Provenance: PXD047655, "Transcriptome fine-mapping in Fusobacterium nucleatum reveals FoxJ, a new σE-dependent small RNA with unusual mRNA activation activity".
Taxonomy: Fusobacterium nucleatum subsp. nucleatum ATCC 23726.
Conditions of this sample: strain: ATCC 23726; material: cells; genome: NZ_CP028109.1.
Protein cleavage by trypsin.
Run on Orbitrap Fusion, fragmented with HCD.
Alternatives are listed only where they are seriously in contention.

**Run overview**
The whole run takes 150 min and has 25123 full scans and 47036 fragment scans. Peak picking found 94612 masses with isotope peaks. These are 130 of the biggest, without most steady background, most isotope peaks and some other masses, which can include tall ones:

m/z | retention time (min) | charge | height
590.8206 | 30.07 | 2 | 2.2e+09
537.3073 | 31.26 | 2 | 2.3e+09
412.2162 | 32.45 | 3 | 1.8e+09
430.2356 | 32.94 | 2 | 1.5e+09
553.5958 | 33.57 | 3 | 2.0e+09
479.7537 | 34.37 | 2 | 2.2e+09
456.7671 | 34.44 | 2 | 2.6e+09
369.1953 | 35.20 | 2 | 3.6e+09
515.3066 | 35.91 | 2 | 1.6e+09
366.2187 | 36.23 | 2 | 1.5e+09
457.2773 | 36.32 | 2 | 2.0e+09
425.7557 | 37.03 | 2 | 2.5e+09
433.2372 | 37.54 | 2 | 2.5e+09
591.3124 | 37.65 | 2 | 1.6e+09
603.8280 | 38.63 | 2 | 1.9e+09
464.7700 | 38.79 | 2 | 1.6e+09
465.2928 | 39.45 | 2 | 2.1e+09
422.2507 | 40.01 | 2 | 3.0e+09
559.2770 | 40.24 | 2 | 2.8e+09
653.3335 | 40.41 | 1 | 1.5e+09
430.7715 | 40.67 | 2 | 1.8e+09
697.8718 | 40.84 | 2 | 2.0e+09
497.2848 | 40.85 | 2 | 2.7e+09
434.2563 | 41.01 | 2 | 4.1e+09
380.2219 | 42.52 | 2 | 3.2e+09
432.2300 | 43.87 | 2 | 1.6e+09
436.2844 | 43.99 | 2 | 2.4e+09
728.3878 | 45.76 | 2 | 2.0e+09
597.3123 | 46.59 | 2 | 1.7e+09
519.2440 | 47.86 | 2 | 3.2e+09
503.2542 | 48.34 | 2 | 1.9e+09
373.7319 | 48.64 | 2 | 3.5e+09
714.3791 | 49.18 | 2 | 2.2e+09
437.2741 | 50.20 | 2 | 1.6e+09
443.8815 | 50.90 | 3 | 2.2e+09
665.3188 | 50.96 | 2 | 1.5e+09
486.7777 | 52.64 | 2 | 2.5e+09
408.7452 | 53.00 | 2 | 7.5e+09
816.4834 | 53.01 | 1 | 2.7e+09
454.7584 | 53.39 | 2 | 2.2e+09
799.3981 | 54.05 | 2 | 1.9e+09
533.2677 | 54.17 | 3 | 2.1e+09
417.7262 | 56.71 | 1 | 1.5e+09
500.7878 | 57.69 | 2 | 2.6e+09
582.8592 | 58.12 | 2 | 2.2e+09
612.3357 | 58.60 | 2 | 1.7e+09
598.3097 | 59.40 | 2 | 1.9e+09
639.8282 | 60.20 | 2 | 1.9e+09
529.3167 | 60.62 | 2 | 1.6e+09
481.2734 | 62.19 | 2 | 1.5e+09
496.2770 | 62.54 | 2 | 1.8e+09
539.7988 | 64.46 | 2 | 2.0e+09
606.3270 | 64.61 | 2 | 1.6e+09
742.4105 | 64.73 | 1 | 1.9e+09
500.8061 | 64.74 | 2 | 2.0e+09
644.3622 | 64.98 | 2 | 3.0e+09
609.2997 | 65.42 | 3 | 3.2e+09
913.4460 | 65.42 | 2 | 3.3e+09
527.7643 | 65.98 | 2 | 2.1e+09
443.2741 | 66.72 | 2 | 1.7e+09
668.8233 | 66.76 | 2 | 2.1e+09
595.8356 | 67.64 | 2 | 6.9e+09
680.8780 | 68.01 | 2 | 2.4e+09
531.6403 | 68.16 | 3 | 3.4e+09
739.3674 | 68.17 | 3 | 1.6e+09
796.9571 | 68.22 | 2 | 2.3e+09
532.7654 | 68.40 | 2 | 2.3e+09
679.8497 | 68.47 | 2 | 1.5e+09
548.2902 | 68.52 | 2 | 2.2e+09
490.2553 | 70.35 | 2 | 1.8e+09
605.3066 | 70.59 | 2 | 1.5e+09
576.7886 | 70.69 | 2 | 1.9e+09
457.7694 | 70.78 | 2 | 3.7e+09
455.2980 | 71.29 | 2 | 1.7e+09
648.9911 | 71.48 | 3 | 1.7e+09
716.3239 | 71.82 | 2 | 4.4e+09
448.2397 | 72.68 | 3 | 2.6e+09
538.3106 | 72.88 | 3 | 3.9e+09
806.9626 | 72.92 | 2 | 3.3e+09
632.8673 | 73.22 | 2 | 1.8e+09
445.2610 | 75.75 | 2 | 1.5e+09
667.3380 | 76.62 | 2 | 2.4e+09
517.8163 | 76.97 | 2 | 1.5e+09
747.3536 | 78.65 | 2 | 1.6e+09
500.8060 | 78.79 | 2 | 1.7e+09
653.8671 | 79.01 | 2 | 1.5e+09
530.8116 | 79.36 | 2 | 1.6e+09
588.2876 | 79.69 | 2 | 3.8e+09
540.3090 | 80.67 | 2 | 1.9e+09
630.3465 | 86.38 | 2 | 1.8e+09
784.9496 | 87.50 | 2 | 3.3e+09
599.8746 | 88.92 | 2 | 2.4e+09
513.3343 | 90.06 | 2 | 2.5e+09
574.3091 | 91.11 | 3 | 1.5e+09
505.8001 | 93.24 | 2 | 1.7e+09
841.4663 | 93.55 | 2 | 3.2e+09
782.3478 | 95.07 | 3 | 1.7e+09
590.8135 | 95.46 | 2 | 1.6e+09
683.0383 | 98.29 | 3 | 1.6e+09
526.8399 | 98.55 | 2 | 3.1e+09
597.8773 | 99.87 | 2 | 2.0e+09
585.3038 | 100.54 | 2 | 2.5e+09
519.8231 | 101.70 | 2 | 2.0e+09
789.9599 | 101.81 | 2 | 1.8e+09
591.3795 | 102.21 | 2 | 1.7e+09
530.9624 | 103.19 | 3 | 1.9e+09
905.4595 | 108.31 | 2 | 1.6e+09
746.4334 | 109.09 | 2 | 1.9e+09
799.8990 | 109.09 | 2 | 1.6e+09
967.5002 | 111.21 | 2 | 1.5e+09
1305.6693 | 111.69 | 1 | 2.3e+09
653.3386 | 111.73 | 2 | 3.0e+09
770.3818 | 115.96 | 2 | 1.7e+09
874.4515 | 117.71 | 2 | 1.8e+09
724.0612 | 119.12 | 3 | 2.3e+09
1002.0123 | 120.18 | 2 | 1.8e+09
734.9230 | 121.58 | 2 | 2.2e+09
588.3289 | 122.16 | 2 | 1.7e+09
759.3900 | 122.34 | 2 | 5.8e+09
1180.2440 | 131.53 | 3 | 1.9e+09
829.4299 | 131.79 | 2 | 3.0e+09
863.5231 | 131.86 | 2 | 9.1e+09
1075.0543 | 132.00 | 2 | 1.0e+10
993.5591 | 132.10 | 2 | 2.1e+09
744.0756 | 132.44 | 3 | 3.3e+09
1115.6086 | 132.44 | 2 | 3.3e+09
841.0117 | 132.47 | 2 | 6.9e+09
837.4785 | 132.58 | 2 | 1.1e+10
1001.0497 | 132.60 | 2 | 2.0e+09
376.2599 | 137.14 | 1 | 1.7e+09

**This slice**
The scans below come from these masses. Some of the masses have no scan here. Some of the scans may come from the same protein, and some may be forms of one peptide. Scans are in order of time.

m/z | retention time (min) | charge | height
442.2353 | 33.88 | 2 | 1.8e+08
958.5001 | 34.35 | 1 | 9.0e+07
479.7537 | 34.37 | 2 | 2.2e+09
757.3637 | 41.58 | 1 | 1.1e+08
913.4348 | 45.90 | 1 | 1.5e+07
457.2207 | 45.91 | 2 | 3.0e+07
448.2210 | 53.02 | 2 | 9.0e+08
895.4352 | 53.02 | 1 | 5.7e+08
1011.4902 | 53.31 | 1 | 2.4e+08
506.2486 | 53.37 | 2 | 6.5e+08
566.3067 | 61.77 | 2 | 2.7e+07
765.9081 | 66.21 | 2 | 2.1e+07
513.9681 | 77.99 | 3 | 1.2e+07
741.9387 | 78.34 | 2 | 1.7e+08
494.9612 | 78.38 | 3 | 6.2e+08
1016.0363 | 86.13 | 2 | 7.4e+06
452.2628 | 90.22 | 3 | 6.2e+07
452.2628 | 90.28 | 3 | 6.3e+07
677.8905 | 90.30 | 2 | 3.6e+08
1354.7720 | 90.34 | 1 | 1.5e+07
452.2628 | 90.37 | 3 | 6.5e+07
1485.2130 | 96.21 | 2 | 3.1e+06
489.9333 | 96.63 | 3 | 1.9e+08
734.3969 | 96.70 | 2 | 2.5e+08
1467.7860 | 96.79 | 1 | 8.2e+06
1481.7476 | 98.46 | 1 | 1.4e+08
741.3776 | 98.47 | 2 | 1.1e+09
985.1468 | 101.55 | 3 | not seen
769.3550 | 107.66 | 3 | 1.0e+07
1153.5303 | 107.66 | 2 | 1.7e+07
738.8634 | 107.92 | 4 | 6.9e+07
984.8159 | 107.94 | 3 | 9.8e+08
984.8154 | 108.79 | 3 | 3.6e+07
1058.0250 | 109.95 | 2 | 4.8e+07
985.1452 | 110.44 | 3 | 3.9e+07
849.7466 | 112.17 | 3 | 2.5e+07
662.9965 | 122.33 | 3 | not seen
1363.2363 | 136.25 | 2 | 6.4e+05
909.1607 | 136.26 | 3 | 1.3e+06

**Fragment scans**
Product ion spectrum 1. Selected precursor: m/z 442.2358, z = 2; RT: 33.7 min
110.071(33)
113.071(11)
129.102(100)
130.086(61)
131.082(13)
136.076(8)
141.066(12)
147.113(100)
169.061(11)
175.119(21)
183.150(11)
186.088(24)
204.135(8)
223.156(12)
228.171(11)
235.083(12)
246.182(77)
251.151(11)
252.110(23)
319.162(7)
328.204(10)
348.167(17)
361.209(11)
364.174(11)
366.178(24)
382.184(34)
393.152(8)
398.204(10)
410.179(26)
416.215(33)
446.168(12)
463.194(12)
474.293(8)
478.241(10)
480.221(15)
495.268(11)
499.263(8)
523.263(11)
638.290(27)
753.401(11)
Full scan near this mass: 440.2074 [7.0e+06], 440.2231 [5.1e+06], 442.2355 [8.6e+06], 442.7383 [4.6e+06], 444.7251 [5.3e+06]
Peak annotations:
110.071	immonium H
129.102	y1-H2O
130.086	y1-NH3
131.082	a2
141.066	b2-H2O
147.113	y1
223.156	internal-HI-CO
228.171	y2-H2O
246.182	y2
251.151	internal-HI
252.110	internal-NH
361.209	y3
366.178	internal-HID
382.184	a4
393.152	b4-NH3
410.179	b4
474.293	y4
480.221	internal-NHID
495.268	a5
523.263	b5
638.290	b6
Match: GTNHIDVK (very strong, 98%)

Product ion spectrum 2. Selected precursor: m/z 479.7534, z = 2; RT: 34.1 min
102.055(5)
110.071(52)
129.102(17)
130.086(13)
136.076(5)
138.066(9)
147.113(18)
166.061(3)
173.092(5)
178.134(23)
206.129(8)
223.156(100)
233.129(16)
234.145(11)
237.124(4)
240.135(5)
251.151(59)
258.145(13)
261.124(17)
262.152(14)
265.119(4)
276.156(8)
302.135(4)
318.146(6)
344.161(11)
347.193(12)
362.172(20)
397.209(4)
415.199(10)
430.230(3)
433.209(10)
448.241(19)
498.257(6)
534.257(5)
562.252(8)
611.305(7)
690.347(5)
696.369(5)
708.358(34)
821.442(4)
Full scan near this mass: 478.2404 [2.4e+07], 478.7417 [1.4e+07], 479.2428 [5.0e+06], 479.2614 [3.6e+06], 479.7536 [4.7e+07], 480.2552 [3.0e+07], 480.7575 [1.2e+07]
Peak annotations:
102.055	immonium E
110.071	immonium H
129.102	y1-H2O
130.086	y1-NH3
136.076	immonium Y
147.113	y1
173.092	internal-TA
223.156	a2
233.129	internal-PY-CO
237.124	internal-YT-CO
251.151	b2
258.145	y2-H2O
261.124	internal-PY
265.119	internal-YT
276.156	y2
302.135	internal-TAE
344.161	internal-PYT-H2O
347.193	y3
362.172	internal-PYT
430.230	y4-H2O
433.209	internal-PYTA
448.241	y4
562.252	internal-PYTAE
611.305	y5
690.347	y6-H2O
708.358	y6
821.442	y7
Match: HLPYTAEK (very strong, 99%)

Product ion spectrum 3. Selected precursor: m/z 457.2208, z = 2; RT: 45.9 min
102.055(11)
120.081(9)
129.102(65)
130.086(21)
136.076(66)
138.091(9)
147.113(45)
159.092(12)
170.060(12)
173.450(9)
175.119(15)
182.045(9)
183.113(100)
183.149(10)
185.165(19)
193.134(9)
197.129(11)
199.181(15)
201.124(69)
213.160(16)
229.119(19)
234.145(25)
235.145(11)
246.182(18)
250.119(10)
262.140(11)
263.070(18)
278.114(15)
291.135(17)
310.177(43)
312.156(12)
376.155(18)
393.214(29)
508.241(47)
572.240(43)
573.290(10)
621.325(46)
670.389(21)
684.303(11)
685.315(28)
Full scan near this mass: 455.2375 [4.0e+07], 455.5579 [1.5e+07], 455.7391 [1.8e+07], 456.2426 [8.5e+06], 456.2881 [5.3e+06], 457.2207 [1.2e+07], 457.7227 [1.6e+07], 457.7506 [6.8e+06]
Peak annotations:
102.055	a1
129.102	y1-H2O
130.086	y1-NH3
136.076	immonium Y
147.113	y1
201.124	a2
229.119	b2
310.177	y2
376.155	internal-LDM(+15.99)
393.214	y3-CH4SO
508.241	y4-CH4SO
572.240	y4
621.325	y5-CH4SO
Match: EVLDM(+15.99)YK (strong, 95%)

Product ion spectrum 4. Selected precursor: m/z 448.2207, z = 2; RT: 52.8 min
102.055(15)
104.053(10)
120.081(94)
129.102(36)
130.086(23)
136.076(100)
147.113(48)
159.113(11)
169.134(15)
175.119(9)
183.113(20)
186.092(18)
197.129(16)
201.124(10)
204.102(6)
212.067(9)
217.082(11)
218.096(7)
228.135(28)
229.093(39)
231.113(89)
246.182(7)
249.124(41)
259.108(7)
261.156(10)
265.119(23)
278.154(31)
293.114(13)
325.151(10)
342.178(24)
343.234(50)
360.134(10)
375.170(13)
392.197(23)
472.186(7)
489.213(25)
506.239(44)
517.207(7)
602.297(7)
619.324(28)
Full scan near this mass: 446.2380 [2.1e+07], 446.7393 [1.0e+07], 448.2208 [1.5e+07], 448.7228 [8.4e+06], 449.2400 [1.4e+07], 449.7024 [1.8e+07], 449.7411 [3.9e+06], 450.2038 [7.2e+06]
Peak annotations:
102.055	a1
104.053	immonium M
120.081	immonium F
129.102	y1-H2O
130.086	y1-NH3
147.113	y1
228.135	internal-LN
229.093	internal-NN
249.124	a2
259.108	b2-H2O
278.154	y2
342.178	internal-LNN
360.134	internal-NNM
375.170	y3-NH3
392.197	y3
489.213	y4-NH3
506.239	y4
602.297	y5-NH3
619.324	y5
Match: EFLNNMK (very strong, 99%)

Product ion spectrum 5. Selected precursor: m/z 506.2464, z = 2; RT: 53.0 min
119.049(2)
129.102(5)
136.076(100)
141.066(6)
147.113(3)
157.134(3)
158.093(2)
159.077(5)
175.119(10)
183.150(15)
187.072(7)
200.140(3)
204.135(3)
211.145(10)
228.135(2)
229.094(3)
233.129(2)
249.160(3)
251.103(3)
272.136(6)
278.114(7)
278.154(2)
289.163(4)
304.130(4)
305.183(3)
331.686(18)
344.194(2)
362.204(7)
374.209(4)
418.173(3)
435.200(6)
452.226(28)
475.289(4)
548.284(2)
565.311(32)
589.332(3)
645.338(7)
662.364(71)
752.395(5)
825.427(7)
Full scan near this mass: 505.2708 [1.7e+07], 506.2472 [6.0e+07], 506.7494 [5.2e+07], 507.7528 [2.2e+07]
Peak annotations:
136.076	immonium Y
158.093	y1-NH3
159.077	a2
175.119	y1
183.150	internal-PL-CO
187.072	b2
211.145	internal-PL
272.136	y2-NH3
278.114	internal-YN
289.163	y2
331.686	y5^2
374.209	internal-YPL
435.200	y3-NH3
452.226	y3
548.284	y4-NH3
565.311	y4
645.338	y5-NH3
662.364	y5
825.427	y6
Match: ADYPLYNR (very strong, 99%)

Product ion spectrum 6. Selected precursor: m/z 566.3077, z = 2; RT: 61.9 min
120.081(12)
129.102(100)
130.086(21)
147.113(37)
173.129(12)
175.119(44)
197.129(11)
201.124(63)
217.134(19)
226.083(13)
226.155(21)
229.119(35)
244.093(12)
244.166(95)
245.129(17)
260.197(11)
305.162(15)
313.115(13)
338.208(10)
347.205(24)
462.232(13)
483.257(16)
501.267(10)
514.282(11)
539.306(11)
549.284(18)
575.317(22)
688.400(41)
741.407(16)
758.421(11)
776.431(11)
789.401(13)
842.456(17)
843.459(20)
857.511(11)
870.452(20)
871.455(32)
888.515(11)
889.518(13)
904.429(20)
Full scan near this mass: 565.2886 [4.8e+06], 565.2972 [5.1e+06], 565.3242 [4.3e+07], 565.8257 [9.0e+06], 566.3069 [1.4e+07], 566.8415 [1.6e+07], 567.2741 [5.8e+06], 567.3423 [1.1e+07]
Peak annotations:
175.119	y1
226.083	b2-H2O
244.093	b2
313.115	b3-H2O
347.205	y3
462.232	y4
575.317	y5
688.400	y6
888.515	y8
Match: ENSILIN(+0.98)TAR (very strong, 99%)

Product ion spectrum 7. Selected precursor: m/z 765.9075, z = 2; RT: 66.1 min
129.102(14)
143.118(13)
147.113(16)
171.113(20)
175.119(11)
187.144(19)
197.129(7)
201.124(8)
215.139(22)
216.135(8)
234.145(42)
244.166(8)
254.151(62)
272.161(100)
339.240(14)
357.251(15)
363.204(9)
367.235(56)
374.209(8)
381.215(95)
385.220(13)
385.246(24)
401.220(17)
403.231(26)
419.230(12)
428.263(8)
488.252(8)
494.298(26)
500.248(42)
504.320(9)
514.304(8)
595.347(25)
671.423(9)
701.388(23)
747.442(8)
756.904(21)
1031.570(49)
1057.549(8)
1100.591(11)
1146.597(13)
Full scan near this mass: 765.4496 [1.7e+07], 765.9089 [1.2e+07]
Peak annotations:
175.119	y1
201.124	a2
385.220	b3
500.248	b4
671.423	y7
701.388	y13^2
756.904	precursor-H2O^2
1031.570	y10
1146.597	y11
Match: EVRN(+0.98)C(+57.02)TVGVIGLGR (moderate, 80%)

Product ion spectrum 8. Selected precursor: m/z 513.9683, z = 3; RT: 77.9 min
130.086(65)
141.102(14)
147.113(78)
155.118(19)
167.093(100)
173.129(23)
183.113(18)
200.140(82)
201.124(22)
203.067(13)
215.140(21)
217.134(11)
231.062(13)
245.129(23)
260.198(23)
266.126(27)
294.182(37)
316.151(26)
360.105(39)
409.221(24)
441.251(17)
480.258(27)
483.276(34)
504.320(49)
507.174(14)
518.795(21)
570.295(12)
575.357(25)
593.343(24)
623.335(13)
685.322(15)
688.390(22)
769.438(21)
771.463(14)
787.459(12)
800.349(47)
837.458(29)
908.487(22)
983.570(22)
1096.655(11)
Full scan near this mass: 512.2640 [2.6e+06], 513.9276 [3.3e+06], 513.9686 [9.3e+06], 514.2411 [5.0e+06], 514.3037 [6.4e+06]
Peak annotations:
130.086	y1-NH3
147.113	y1
260.198	y2
316.151	internal-SDI
409.221	internal-TLH(+57.02)
480.258	internal-TLH(+57.02)A
483.276	b8^2
504.320	y4
518.795	b9^2
575.357	y5
688.390	b12-H2O^2
769.438	y6
771.463	b7
983.570	y8
1096.655	y9
Match: KSDIITLH(+57.02)APFIK (strong, 90%)

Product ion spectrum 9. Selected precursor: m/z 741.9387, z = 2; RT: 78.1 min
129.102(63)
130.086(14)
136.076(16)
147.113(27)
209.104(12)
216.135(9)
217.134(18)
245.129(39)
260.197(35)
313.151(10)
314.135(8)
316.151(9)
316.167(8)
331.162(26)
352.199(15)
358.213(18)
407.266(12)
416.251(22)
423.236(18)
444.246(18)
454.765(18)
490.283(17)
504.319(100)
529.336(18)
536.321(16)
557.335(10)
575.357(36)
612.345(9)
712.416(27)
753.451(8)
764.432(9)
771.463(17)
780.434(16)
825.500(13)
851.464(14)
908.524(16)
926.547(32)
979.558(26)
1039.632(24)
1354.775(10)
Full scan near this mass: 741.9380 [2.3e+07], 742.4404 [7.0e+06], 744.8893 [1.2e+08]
Against scan 8, this peptide measures about 57.02 Da lighter. Recurring here: that scan's b7, y1, y2, y4 and y5. Moved by the same mass, divided by the ion's charge: scan 8's b8^2 to 454.765, b9^2 to 490.283, y6 to 712.416, y8 to 926.547, y9 to 1039.632.
Peak annotations:
129.102	y1-H2O
130.086	y1-NH3
147.113	y1
209.104	internal-HA
216.135	b2
217.134	internal-PF-CO
245.129	internal-PF
260.197	y2
313.151	b3-H2O
314.135	b3-NH3
316.151	internal-SDI
316.167	internal-APF
331.162	b3
352.199	internal-TLH
358.213	internal-PFI
407.266	y3
416.251	a4
423.236	internal-TLHA
444.246	b4
454.765	b8^2
490.283	b9^2
504.319	y4
529.336	a5
557.335	b5
575.357	y5
612.345	b11^2
712.416	y6
753.451	b7-H2O
771.463	b7
825.500	y7
908.524	b8
926.547	y8
979.558	b9
1039.632	y9
1354.775	y12
Match: KSDIITLHAPFIK (very strong, 99%)

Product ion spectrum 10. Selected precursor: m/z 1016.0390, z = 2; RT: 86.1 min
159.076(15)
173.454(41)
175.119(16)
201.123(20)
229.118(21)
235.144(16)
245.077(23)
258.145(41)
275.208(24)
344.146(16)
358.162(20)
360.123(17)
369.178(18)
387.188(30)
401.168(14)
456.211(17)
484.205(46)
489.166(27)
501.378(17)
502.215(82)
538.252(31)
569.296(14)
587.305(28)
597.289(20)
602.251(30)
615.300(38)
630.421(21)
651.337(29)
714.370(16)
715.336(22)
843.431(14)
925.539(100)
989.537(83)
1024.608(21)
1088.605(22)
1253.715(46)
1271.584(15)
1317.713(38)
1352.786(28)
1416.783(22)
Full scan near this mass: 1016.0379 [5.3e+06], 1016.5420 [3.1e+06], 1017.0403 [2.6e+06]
Peak annotations:
159.076	b2
201.123	internal-VT
229.118	internal-VE
245.077	internal-ED
258.145	b3
275.208	y2
344.146	internal-VED
358.162	internal-EDI
360.123	internal-PM(+15.99)D
369.178	b4-H2O
387.188	b4
401.168	internal-GVED
484.205	b5-H2O
489.166	internal-PM(+15.99)DE
501.378	y4
502.215	b5
587.305	a6
597.289	b6-H2O
602.251	internal-PM(+15.99)DEL
615.300	b6
630.421	y5
714.370	b7
715.336	internal-PM(+15.99)DELI
925.539	y8-CH4SO
989.537	y8
1024.608	y9-CH4SO
1088.605	y9
1253.715	y11-CH4SO
1317.713	y11
1352.786	y12-CH4SO
1416.783	y12
Match: TGVEDIVTQVPM(+15.99)DELIKK (very strong, 99%)

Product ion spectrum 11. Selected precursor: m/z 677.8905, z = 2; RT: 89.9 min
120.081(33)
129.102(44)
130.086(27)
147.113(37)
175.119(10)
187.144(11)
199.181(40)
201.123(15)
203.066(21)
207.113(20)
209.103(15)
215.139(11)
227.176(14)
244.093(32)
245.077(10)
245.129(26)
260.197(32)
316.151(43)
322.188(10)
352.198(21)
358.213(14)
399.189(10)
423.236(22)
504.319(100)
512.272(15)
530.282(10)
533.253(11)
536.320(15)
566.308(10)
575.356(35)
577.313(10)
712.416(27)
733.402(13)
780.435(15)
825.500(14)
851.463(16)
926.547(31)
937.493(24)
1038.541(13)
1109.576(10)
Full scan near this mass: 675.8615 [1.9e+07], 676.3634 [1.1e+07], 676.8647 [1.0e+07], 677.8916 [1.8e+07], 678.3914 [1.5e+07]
Compared with scan 9, the neutral mass is about 128.10 Da lighter. Shared peaks include scan 9's y1, y2, y4, y5, y6, y7 and y8. Shifted by that mass: scan 9's b3 to 203.066 (b2 here), b4 to 316.151 (b3 here), b9 to 851.463 (b8 here).
Peak annotations:
120.081	immonium F
129.102	y1-H2O
130.086	y1-NH3
147.113	y1
187.144	internal-IT-CO
199.181	internal-II-CO
203.066	b2
209.103	internal-HA
215.139	internal-IT
227.176	internal-II
245.129	internal-PF
260.197	y2
316.151	b3
322.188	internal-LHA
352.198	internal-TLH
358.213	internal-PFI
423.236	internal-TLHA
504.319	y4
512.272	b5-H2O
530.282	b5
575.356	y5
712.416	y6
825.500	y7
851.463	b8
926.547	y8
Match: SDIITLHAPFIK (very strong, 99%)

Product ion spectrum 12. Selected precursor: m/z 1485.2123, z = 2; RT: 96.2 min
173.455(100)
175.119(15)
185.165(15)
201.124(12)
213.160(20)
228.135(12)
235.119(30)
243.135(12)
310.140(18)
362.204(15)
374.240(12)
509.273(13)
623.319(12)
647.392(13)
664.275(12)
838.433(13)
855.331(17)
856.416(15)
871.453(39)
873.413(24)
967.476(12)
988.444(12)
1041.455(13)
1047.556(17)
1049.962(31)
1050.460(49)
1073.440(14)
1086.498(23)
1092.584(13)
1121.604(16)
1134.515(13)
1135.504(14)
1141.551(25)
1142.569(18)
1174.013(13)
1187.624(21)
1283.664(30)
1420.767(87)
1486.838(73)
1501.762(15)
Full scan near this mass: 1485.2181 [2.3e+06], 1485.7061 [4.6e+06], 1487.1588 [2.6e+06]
Peak annotations:
185.165	a2
213.160	b2
374.240	y3
647.392	b6
838.433	y7
967.476	y8
Match: VLVTPHVGSYTDEAASNM(+15.99)IETSFENLK isolated at M+1 (very weak, 35%); VLVTPHVGSYTDEAASN(+0.98)M(+15.99)IETSFENLK (very weak, 25%)
Either deamidation, or the instrument picked a heavier isotope.

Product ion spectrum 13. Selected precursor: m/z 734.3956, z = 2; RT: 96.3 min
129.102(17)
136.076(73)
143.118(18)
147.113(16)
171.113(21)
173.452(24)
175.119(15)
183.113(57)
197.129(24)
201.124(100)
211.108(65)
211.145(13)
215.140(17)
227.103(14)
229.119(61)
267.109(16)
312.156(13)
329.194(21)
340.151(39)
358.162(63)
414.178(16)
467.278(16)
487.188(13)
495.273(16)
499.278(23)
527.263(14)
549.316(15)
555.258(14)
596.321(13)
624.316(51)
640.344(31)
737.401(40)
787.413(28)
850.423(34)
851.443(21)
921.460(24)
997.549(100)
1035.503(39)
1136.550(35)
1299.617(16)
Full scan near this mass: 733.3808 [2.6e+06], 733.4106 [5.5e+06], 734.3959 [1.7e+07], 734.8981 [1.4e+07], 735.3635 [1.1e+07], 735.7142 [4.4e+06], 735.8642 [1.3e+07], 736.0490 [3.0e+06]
Peak annotations:
129.102	y1-H2O
147.113	y1
201.124	a2
211.108	b2-H2O
211.145	internal-IP
229.119	b2
267.109	internal-HE
340.151	b3-H2O
358.162	b3
414.178	internal-FHE
495.273	internal-PLFH
499.278	y8^2
527.263	internal-LFHE
624.316	internal-PLFHE
640.344	y5
737.401	internal-PLFHEL
787.413	y6
997.549	y8
Match: EVEIPLFHELNK (very strong, 99%)

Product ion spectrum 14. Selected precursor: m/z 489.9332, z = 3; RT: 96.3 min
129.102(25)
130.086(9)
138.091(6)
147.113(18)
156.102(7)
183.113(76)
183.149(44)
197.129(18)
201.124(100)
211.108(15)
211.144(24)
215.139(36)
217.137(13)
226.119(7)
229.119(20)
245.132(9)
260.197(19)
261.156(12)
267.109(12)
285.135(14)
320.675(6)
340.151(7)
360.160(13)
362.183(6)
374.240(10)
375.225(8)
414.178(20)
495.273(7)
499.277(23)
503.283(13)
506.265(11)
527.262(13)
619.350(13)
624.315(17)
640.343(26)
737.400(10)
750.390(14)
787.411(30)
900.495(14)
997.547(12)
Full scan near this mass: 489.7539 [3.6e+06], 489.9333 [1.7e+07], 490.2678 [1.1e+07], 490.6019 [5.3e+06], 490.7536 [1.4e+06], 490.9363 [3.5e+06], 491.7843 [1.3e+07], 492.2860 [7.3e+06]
The same neutral mass as scan 13, at another charge and at about the same time. Recurring here: that scan's b2, y1, y5, y6, y8 and y8^2.
Peak annotations:
129.102	y1-H2O
130.086	y1-NH3
147.113	y1
183.149	internal-IP-CO
201.124	a2
211.108	b2-H2O
211.144	internal-IP
229.119	b2
261.156	y2
267.109	internal-HE
285.135	internal-FH
320.675	y5^2
340.151	b3-H2O
374.240	y3
414.178	internal-FHE
495.273	internal-PLFH
499.277	y8^2
503.283	y4
527.262	internal-LFHE
624.315	internal-PLFHE
640.343	y5
737.400	internal-PLFHEL
787.411	y6
900.495	y7
997.547	y8
Match: EVEIPLFHELNK (very strong, 99%)

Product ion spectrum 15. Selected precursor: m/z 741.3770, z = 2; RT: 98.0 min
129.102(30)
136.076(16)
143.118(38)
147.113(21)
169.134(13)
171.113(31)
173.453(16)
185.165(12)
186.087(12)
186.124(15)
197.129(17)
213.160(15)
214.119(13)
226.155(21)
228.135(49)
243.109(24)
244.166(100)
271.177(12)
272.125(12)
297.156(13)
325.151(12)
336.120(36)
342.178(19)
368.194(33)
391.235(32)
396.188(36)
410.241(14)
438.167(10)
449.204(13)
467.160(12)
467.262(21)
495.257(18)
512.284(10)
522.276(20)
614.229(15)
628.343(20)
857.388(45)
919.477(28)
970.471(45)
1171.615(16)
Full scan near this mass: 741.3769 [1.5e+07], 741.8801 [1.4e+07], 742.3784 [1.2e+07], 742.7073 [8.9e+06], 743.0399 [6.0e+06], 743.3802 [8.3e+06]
Peak annotations:
129.102	y1-H2O
136.076	immonium Y
143.118	a2
147.113	y1
171.113	b2
185.165	internal-VI-CO
186.087	internal-AN
186.124	internal-NV-CO
213.160	internal-VI
214.119	internal-NV
226.155	y2-H2O
228.135	b3
243.109	internal-GAN
244.166	y2
336.120	internal-GYD
342.178	internal-GANV
391.235	y3
396.188	b5-NH3
449.204	internal-IGYD
467.160	internal-GYDM
495.257	b6-NH3
512.284	b6
522.276	y4
857.388	y7
970.471	y8
Match: GLGANVIGYDMFPK (very strong, 99%)

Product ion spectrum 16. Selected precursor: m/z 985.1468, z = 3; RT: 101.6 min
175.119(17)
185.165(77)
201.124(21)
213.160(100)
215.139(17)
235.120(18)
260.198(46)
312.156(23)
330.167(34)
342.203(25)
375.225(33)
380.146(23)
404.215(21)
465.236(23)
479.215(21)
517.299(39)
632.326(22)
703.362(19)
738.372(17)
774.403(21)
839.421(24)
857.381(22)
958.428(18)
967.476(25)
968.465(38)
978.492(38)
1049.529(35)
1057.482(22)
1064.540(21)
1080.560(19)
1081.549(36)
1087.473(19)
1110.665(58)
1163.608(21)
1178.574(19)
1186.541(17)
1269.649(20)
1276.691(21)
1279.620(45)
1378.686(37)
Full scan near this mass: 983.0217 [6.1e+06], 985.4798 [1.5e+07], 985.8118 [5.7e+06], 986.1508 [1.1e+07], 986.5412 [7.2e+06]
Peak annotations:
185.165	a2
213.160	b2
260.198	y2
375.225	y3
380.146	internal-YTD
738.372	y6
839.421	y7
968.465	y8
1081.549	y9
1269.649	b12
Match: VLVTPHVGSYTDEAASNMIETSFEN(+0.98)LK (strong, 90%)

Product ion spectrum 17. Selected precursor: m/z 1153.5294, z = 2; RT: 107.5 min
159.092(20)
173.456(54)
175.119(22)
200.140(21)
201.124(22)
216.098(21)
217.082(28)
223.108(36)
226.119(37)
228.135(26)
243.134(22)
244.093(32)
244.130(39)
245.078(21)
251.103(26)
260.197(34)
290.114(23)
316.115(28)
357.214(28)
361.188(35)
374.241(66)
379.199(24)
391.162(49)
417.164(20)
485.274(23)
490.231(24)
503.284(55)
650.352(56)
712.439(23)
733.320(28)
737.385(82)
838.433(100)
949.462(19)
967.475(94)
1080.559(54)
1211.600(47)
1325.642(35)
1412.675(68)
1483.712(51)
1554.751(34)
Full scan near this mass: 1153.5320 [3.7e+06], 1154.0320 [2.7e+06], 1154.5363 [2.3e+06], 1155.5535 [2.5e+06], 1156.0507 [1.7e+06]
Peak annotations:
200.140	internal-NL-CO
216.098	internal-EN-CO
217.082	internal-TD
223.108	internal-SY-CO
226.119	b3-H2O
228.135	internal-NL
243.134	internal-IE
244.093	internal-EN
244.130	b3
245.078	internal-DE
251.103	internal-SY
260.197	y2
316.115	internal-DEA
357.214	y3-NH3
374.241	y3
391.162	internal-FEN
417.164	internal-TDEA
485.274	y4-H2O
490.231	b5-H2O
503.284	y4
650.352	y5
737.385	y6
838.433	y7
949.462	y8-H2O
967.475	y8
1080.559	y9
1211.600	y10
1325.642	y11
1412.675	y12
1483.712	y13
1554.751	y14
Match: VGSYTDEAASNMIETSFENLK (very strong, 99%)

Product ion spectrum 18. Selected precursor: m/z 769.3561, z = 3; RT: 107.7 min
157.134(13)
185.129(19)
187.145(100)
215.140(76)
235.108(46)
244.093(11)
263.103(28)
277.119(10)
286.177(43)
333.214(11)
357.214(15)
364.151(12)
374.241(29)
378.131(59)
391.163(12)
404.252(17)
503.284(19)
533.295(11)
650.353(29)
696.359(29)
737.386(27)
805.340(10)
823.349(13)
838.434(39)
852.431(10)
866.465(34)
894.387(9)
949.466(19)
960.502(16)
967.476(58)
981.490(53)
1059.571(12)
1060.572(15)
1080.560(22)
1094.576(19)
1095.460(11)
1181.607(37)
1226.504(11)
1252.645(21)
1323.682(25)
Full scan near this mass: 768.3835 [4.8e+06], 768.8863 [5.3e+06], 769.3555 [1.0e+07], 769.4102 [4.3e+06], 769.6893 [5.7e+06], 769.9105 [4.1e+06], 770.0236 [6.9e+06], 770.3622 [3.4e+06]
The same neutral mass as scan 17, in a different charge state and at about the same time. The peaks in common include that scan's y3, y4, y5, y6, y7, y8 and y9.
Peak annotations:
357.214	y3-NH3
364.151	internal-SFE
374.241	y3
391.163	internal-FEN
503.284	y4
650.353	y5
737.386	y6
805.340	b8-H2O
823.349	b8
838.434	y7
894.387	b9
949.466	y8-H2O
967.476	y8
1080.560	y9
1095.460	b11
1226.504	b12
Match: VGSYTDEAASNMIETSFENLK (very strong, 99%)

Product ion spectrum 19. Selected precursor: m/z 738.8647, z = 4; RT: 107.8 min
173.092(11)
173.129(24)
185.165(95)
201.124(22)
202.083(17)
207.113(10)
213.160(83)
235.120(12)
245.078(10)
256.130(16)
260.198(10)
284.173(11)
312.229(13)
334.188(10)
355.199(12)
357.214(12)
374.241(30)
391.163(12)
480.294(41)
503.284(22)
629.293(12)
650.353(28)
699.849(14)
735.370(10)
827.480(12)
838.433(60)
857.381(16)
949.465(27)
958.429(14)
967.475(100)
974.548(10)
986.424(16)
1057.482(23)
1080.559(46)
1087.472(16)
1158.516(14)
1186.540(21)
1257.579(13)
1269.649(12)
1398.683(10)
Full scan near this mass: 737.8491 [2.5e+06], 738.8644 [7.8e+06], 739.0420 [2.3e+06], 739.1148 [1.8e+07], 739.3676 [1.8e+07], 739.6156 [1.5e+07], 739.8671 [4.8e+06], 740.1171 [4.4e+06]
Compared with scan 16, this peptide measures about 0.99 Da lighter. The peaks in common include that scan's b2, b12 and y2. Moved by the same mass: that scan's y3 to 374.241, y7 to 838.433, y8 to 967.475, y9 to 1080.559.
Peak annotations:
173.129	internal-VT-CO
185.165	a2
201.124	internal-VT
202.083	internal-SN
213.160	b2
235.120	internal-PH
245.078	internal-DE
260.198	y2
312.229	b3
334.188	internal-PHV
357.214	y3-NH3
374.241	y3
391.163	internal-FEN
503.284	y4
650.353	y5
699.849	b13^2
735.370	b14^2
838.433	y7
949.465	y8-H2O
967.475	y8
1080.559	y9
1269.649	b12
1398.683	b13
Match: VLVTPHVGSYTDEAASNMIETSFENLK (strong, 90%)

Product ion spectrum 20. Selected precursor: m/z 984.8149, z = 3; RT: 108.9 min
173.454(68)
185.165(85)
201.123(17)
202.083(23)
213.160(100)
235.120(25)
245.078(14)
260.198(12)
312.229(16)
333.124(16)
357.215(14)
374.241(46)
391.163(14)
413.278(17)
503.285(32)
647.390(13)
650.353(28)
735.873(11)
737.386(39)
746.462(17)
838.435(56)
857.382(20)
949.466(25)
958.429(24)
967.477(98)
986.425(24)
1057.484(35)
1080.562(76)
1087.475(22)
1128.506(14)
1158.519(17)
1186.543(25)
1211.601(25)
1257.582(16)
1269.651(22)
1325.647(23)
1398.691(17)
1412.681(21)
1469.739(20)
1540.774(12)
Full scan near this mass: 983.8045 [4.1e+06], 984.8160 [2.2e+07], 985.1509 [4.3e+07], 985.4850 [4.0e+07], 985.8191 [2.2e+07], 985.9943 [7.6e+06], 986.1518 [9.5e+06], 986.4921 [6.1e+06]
Same neutral mass as scan 19, in a different charge state. Recurring here: that scan's b13, y2, y3, y4, y5, y7, y8 and y9.
Peak annotations:
185.165	a2
201.123	internal-VT
202.083	internal-SN
213.160	b2
235.120	internal-PH
245.078	internal-DE
260.198	y2
312.229	b3
333.124	internal-SNM
357.215	y3-NH3
374.241	y3
391.163	internal-FEN
413.278	b4
503.285	y4
647.390	b6
650.353	y5
737.386	y6
746.462	b7
838.435	y7
949.466	y8-H2O
967.477	y8
1080.562	y9
1211.601	y10
1269.651	b12
1325.647	y11
1398.691	b13
1412.681	y12
1469.739	b14
1540.774	b15
Match: VLVTPHVGSYTDEAASNMIETSFENLK (very strong, 99%)

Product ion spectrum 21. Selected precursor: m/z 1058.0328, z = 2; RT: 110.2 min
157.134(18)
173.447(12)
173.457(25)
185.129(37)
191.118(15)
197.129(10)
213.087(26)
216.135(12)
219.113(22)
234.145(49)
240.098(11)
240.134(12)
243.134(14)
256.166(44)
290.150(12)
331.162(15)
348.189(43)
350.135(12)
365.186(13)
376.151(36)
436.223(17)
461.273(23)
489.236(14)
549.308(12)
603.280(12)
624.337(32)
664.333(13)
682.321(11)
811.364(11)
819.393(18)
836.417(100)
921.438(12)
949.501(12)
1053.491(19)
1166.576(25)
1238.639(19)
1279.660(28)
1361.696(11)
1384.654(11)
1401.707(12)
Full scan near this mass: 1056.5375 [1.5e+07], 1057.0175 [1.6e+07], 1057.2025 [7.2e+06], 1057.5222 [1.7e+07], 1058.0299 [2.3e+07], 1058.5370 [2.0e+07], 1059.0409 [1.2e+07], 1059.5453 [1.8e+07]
Peak annotations:
213.087	internal-PD
216.135	y2-H2O
234.145	y2
240.134	b2-H2O
243.134	internal-EL
331.162	y3-NH3
348.189	y3
350.135	internal-GYE
376.151	internal-PDY
461.273	y4
489.236	internal-IPDY
603.280	internal-PDYLN
624.337	y5
682.321	b6
811.364	b7
819.393	y7-NH3
836.417	y7
949.501	y8
1053.491	b9
1166.576	b10
1279.660	b11
Match: KEGFGYELELIPDYLNSK (very strong, 99%)
Likely also present: ALAFAQQADYLEQDLAMSK (2+), giving b2 185.129, b3 256.166, y3 365.186, y4 436.223, y5 549.308, y6 664.333, y8 921.438

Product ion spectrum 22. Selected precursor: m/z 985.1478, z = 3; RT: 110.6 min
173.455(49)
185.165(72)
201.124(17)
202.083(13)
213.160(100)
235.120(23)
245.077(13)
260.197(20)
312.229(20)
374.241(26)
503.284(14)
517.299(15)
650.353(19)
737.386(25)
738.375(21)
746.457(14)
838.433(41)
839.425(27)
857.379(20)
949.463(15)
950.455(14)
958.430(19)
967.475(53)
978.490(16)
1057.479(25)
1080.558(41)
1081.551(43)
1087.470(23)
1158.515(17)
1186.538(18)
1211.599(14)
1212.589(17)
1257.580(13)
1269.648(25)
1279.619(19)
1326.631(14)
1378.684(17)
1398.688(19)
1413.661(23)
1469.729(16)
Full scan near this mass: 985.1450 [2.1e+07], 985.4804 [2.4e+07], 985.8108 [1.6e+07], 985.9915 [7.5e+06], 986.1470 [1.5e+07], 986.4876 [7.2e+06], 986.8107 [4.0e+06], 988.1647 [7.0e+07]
Same precursor as scan 16, but 9 min later. A modification may sit on another residue here, which would move the fragments between the two sites. The peaks in common include scan 16's b2, b12 and y2.
Peak annotations:
185.165	a2
201.124	internal-VT
213.160	b2
235.120	internal-PH
245.077	internal-DE
260.197	y2
312.229	b3
374.241	y3
503.284	y4
650.353	y5
737.386	y6
746.457	b7
838.433	y7
949.463	y8-H2O
950.455	y8-NH3
967.475	y8
1080.558	y9
1211.599	y10
1269.648	b12
1326.631	y11
1398.688	b13
1413.661	y12
1469.729	b14
Match: VLVTPHVGSYTDEAASN(+0.98)MIETSFENLK (strong, 95%)

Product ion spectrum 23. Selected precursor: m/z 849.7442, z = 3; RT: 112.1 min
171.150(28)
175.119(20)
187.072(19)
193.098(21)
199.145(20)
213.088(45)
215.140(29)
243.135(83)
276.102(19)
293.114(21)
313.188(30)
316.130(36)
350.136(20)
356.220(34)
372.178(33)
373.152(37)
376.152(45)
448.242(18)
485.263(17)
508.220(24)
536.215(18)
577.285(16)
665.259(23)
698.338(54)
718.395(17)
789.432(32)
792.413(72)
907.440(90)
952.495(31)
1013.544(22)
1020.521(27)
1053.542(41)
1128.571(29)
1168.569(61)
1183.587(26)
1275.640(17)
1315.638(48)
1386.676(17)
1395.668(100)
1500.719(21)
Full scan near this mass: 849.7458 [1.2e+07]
Peak annotations:
187.072	b2
316.130	b3-H2O
350.136	internal-GYE
356.220	internal-LEL
372.178	internal-ELE
373.152	b4-H2O
376.152	internal-PDY
448.242	y4
485.263	internal-ELEL
536.215	b5-H2O
577.285	y5
665.259	b6-H2O
698.338	y12^2
792.413	y7
907.440	y8
1020.521	y9
1183.587	y10
1395.668	y12
Match: EGFGYELELIPDYLN(+0.98)SKETAEK isolated at M+1 (strong, 90%)

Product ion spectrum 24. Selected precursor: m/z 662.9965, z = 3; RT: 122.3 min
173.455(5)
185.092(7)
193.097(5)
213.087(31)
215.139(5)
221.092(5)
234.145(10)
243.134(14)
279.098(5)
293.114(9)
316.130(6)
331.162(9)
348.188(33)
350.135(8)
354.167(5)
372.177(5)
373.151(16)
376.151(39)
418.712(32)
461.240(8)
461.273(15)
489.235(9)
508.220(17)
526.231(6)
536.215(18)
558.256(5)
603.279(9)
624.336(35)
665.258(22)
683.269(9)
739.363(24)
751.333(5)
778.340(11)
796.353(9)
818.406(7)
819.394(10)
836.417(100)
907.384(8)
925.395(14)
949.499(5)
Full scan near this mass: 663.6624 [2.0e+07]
Compared with scan 21, this peptide measures about 128.08 Da lighter. Shared peaks include that scan's y2, y3, y4, y5, y7 and y8. Moved by the same mass: scan 21's b7 to 683.269 (b6 here), b9 to 925.395 (b8 here).
Peak annotations:
185.092	internal-PD-CO
193.097	internal-GY-CO
213.087	internal-PD
215.139	internal-EL-CO
221.092	internal-GY
234.145	y2
243.134	internal-EL
279.098	internal-DY
293.114	internal-YE
316.130	b3-H2O
331.162	y3-NH3
348.188	y3
350.135	internal-GYE
354.167	internal-ELE-H2O
372.177	internal-ELE
373.151	b4-H2O
376.151	internal-PDY
418.712	y7^2
461.273	y4
489.235	internal-IPDY
536.215	b5-H2O
603.279	internal-PDYLN
624.336	y5
665.258	b6-H2O
683.269	b6
739.363	y6
778.340	b7-H2O
796.353	b7
818.406	y7-H2O
819.394	y7-NH3
836.417	y7
907.384	b8-H2O
925.395	b8
949.499	y8
Match: EGFGYELELIPDYLNSK (very strong, 99%)

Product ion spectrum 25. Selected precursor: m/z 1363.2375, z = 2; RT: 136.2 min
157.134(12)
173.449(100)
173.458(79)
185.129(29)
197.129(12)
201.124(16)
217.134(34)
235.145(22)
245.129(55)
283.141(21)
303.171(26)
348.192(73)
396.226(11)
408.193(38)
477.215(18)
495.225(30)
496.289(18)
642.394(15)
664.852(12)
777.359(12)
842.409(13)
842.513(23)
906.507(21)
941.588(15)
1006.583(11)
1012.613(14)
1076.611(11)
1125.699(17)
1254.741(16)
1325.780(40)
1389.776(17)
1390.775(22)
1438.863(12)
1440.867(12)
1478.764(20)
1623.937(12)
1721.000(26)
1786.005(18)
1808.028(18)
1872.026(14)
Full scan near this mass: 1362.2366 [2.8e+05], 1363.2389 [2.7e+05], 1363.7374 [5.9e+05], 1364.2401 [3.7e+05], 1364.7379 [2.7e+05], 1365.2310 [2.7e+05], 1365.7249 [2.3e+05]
Peak annotations:
157.134	a2
185.129	b2
348.192	b3
642.394	y6-CH4SO
842.513	y8-CH4SO
906.507	y8
1012.613	y10-CH4SO
1076.611	y10
1125.699	y11-CH4SO
1254.741	y12-CH4SO
1325.780	y13-CH4SO
1389.776	y13
1390.775	y13 M+1
1438.863	y14-CH4SO
1623.937	y16-CH4SO
1721.000	y17-CH4SO
1808.028	y18-CH4SO
1872.026	y18
Match: LAYVPFYSPNAIAELAVSLAM(+15.99)SLLR (strong, 90%)

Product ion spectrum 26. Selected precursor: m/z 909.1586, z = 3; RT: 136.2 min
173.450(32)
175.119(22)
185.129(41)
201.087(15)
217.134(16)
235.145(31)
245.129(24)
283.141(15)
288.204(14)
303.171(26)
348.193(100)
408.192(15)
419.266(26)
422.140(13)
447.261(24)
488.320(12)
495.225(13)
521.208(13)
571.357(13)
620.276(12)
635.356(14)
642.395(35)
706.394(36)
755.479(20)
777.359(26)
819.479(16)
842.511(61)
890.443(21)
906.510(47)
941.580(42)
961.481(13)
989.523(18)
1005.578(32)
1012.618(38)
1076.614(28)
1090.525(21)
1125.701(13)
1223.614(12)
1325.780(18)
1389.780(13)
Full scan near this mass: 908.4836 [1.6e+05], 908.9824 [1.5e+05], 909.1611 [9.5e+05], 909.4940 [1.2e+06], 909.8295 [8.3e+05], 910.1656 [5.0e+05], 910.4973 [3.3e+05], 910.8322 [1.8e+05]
Same neutral mass as scan 25, at another charge and at about the same time. Recurring here: that scan's b2, b3, y8, y10 and y13.
Peak annotations:
175.119	y1
185.129	b2
201.087	internal-AE
217.134	internal-PF-CO
245.129	internal-PF
283.141	internal-PNA
288.204	y2
348.193	b3
408.192	internal-PFY
419.266	a4
447.261	b4
488.320	y4
495.225	internal-PFYS
571.357	y5-CH4SO
635.356	y5
642.395	y6-CH4SO
706.394	y6
755.479	y7-CH4SO
819.479	y7
842.511	y8-CH4SO
906.510	y8
941.580	y9-CH4SO
1005.578	y9
1012.618	y10-CH4SO
1076.614	y10
1125.701	y11-CH4SO
1223.614	b11
1325.780	y13-CH4SO
1389.780	y13
Match: LAYVPFYSPNAIAELAVSLAM(+15.99)SLLR (very strong, 99%)

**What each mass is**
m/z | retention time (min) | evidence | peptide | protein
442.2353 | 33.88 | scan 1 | GTNHIDVK | pdxB
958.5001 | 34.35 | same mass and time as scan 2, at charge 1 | HLPYTAEK | pdxB
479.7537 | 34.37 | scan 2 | HLPYTAEK | pdxB
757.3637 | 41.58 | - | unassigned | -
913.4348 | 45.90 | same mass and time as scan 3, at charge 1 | EVLDM(+15.99)YK | pdxB
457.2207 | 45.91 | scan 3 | EVLDM(+15.99)YK | pdxB
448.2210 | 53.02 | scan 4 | EFLNNMK | pdxB
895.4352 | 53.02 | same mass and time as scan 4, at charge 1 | EFLNNMK | pdxB
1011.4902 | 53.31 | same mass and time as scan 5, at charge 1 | ADYPLYNR | pdxB
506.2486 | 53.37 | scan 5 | ADYPLYNR | pdxB
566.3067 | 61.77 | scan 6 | ENSILIN(+0.98)TAR | pdxB
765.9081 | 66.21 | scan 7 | EVRN(+0.98)C(+57.02)TVGVIGLGR (uncertain) | pdxB, if the peptide is right
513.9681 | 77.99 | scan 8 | KSDIITLH(+57.02)APFIK | pdxB
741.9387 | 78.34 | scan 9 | KSDIITLHAPFIK | pdxB
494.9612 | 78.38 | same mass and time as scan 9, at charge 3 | KSDIITLHAPFIK | pdxB
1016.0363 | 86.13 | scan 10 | TGVEDIVTQVPM(+15.99)DELIKK | pdxB
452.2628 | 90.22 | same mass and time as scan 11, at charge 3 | SDIITLHAPFIK | pdxB
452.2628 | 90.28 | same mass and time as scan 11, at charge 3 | SDIITLHAPFIK | pdxB
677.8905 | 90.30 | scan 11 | SDIITLHAPFIK | pdxB
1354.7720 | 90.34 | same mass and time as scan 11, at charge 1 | SDIITLHAPFIK | pdxB
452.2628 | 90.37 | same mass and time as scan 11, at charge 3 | SDIITLHAPFIK | pdxB
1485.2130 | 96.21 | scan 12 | VLVTPHVGSYTDEAASNM(+15.99)IETSFENLK isolated at M+1 (only a guess) | pdxB, if the peptide is right
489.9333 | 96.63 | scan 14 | EVEIPLFHELNK | pdxB
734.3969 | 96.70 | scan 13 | EVEIPLFHELNK | pdxB
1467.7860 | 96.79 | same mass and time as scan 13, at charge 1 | EVEIPLFHELNK | pdxB
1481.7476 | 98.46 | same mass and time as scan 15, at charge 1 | GLGANVIGYDMFPK | pdxB
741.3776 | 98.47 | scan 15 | GLGANVIGYDMFPK | pdxB
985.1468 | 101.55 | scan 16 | VLVTPHVGSYTDEAASNMIETSFEN(+0.98)LK | pdxB
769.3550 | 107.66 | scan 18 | VGSYTDEAASNMIETSFENLK | pdxB
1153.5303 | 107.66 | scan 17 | VGSYTDEAASNMIETSFENLK | pdxB
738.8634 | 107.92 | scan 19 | VLVTPHVGSYTDEAASNMIETSFENLK | pdxB
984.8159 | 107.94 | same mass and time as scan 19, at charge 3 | VLVTPHVGSYTDEAASNMIETSFENLK | pdxB
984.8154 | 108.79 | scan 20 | VLVTPHVGSYTDEAASNMIETSFENLK | pdxB
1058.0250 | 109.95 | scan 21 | KEGFGYELELIPDYLNSK | pdxB
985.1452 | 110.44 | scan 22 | VLVTPHVGSYTDEAASN(+0.98)MIETSFENLK | pdxB
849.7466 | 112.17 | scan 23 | EGFGYELELIPDYLN(+0.98)SKETAEK isolated at M+1 | pdxB
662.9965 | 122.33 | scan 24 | EGFGYELELIPDYLNSK | pdxB
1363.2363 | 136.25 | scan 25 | LAYVPFYSPNAIAELAVSLAM(+15.99)SLLR | pdxB
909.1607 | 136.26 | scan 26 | LAYVPFYSPNAIAELAVSLAM(+15.99)SLLR | pdxB

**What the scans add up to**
- Scans 1, 2, 3, 4, 5, 6, 8, 9, 10, 11, 13, 14, 15, 16, 17, 18, 19, 20, 21, 22, 23, 24, 25 and 26: 17 peptides of 4-phosphoerythronate dehydrogenase (pdxB, D5RE86). These scans cover residues 10-44, 62-68, 81-88, 97-129, 169-212, 221-237, 283-290 and 298-324 of its 338 residues. Scans 7 and 12 may belong here too.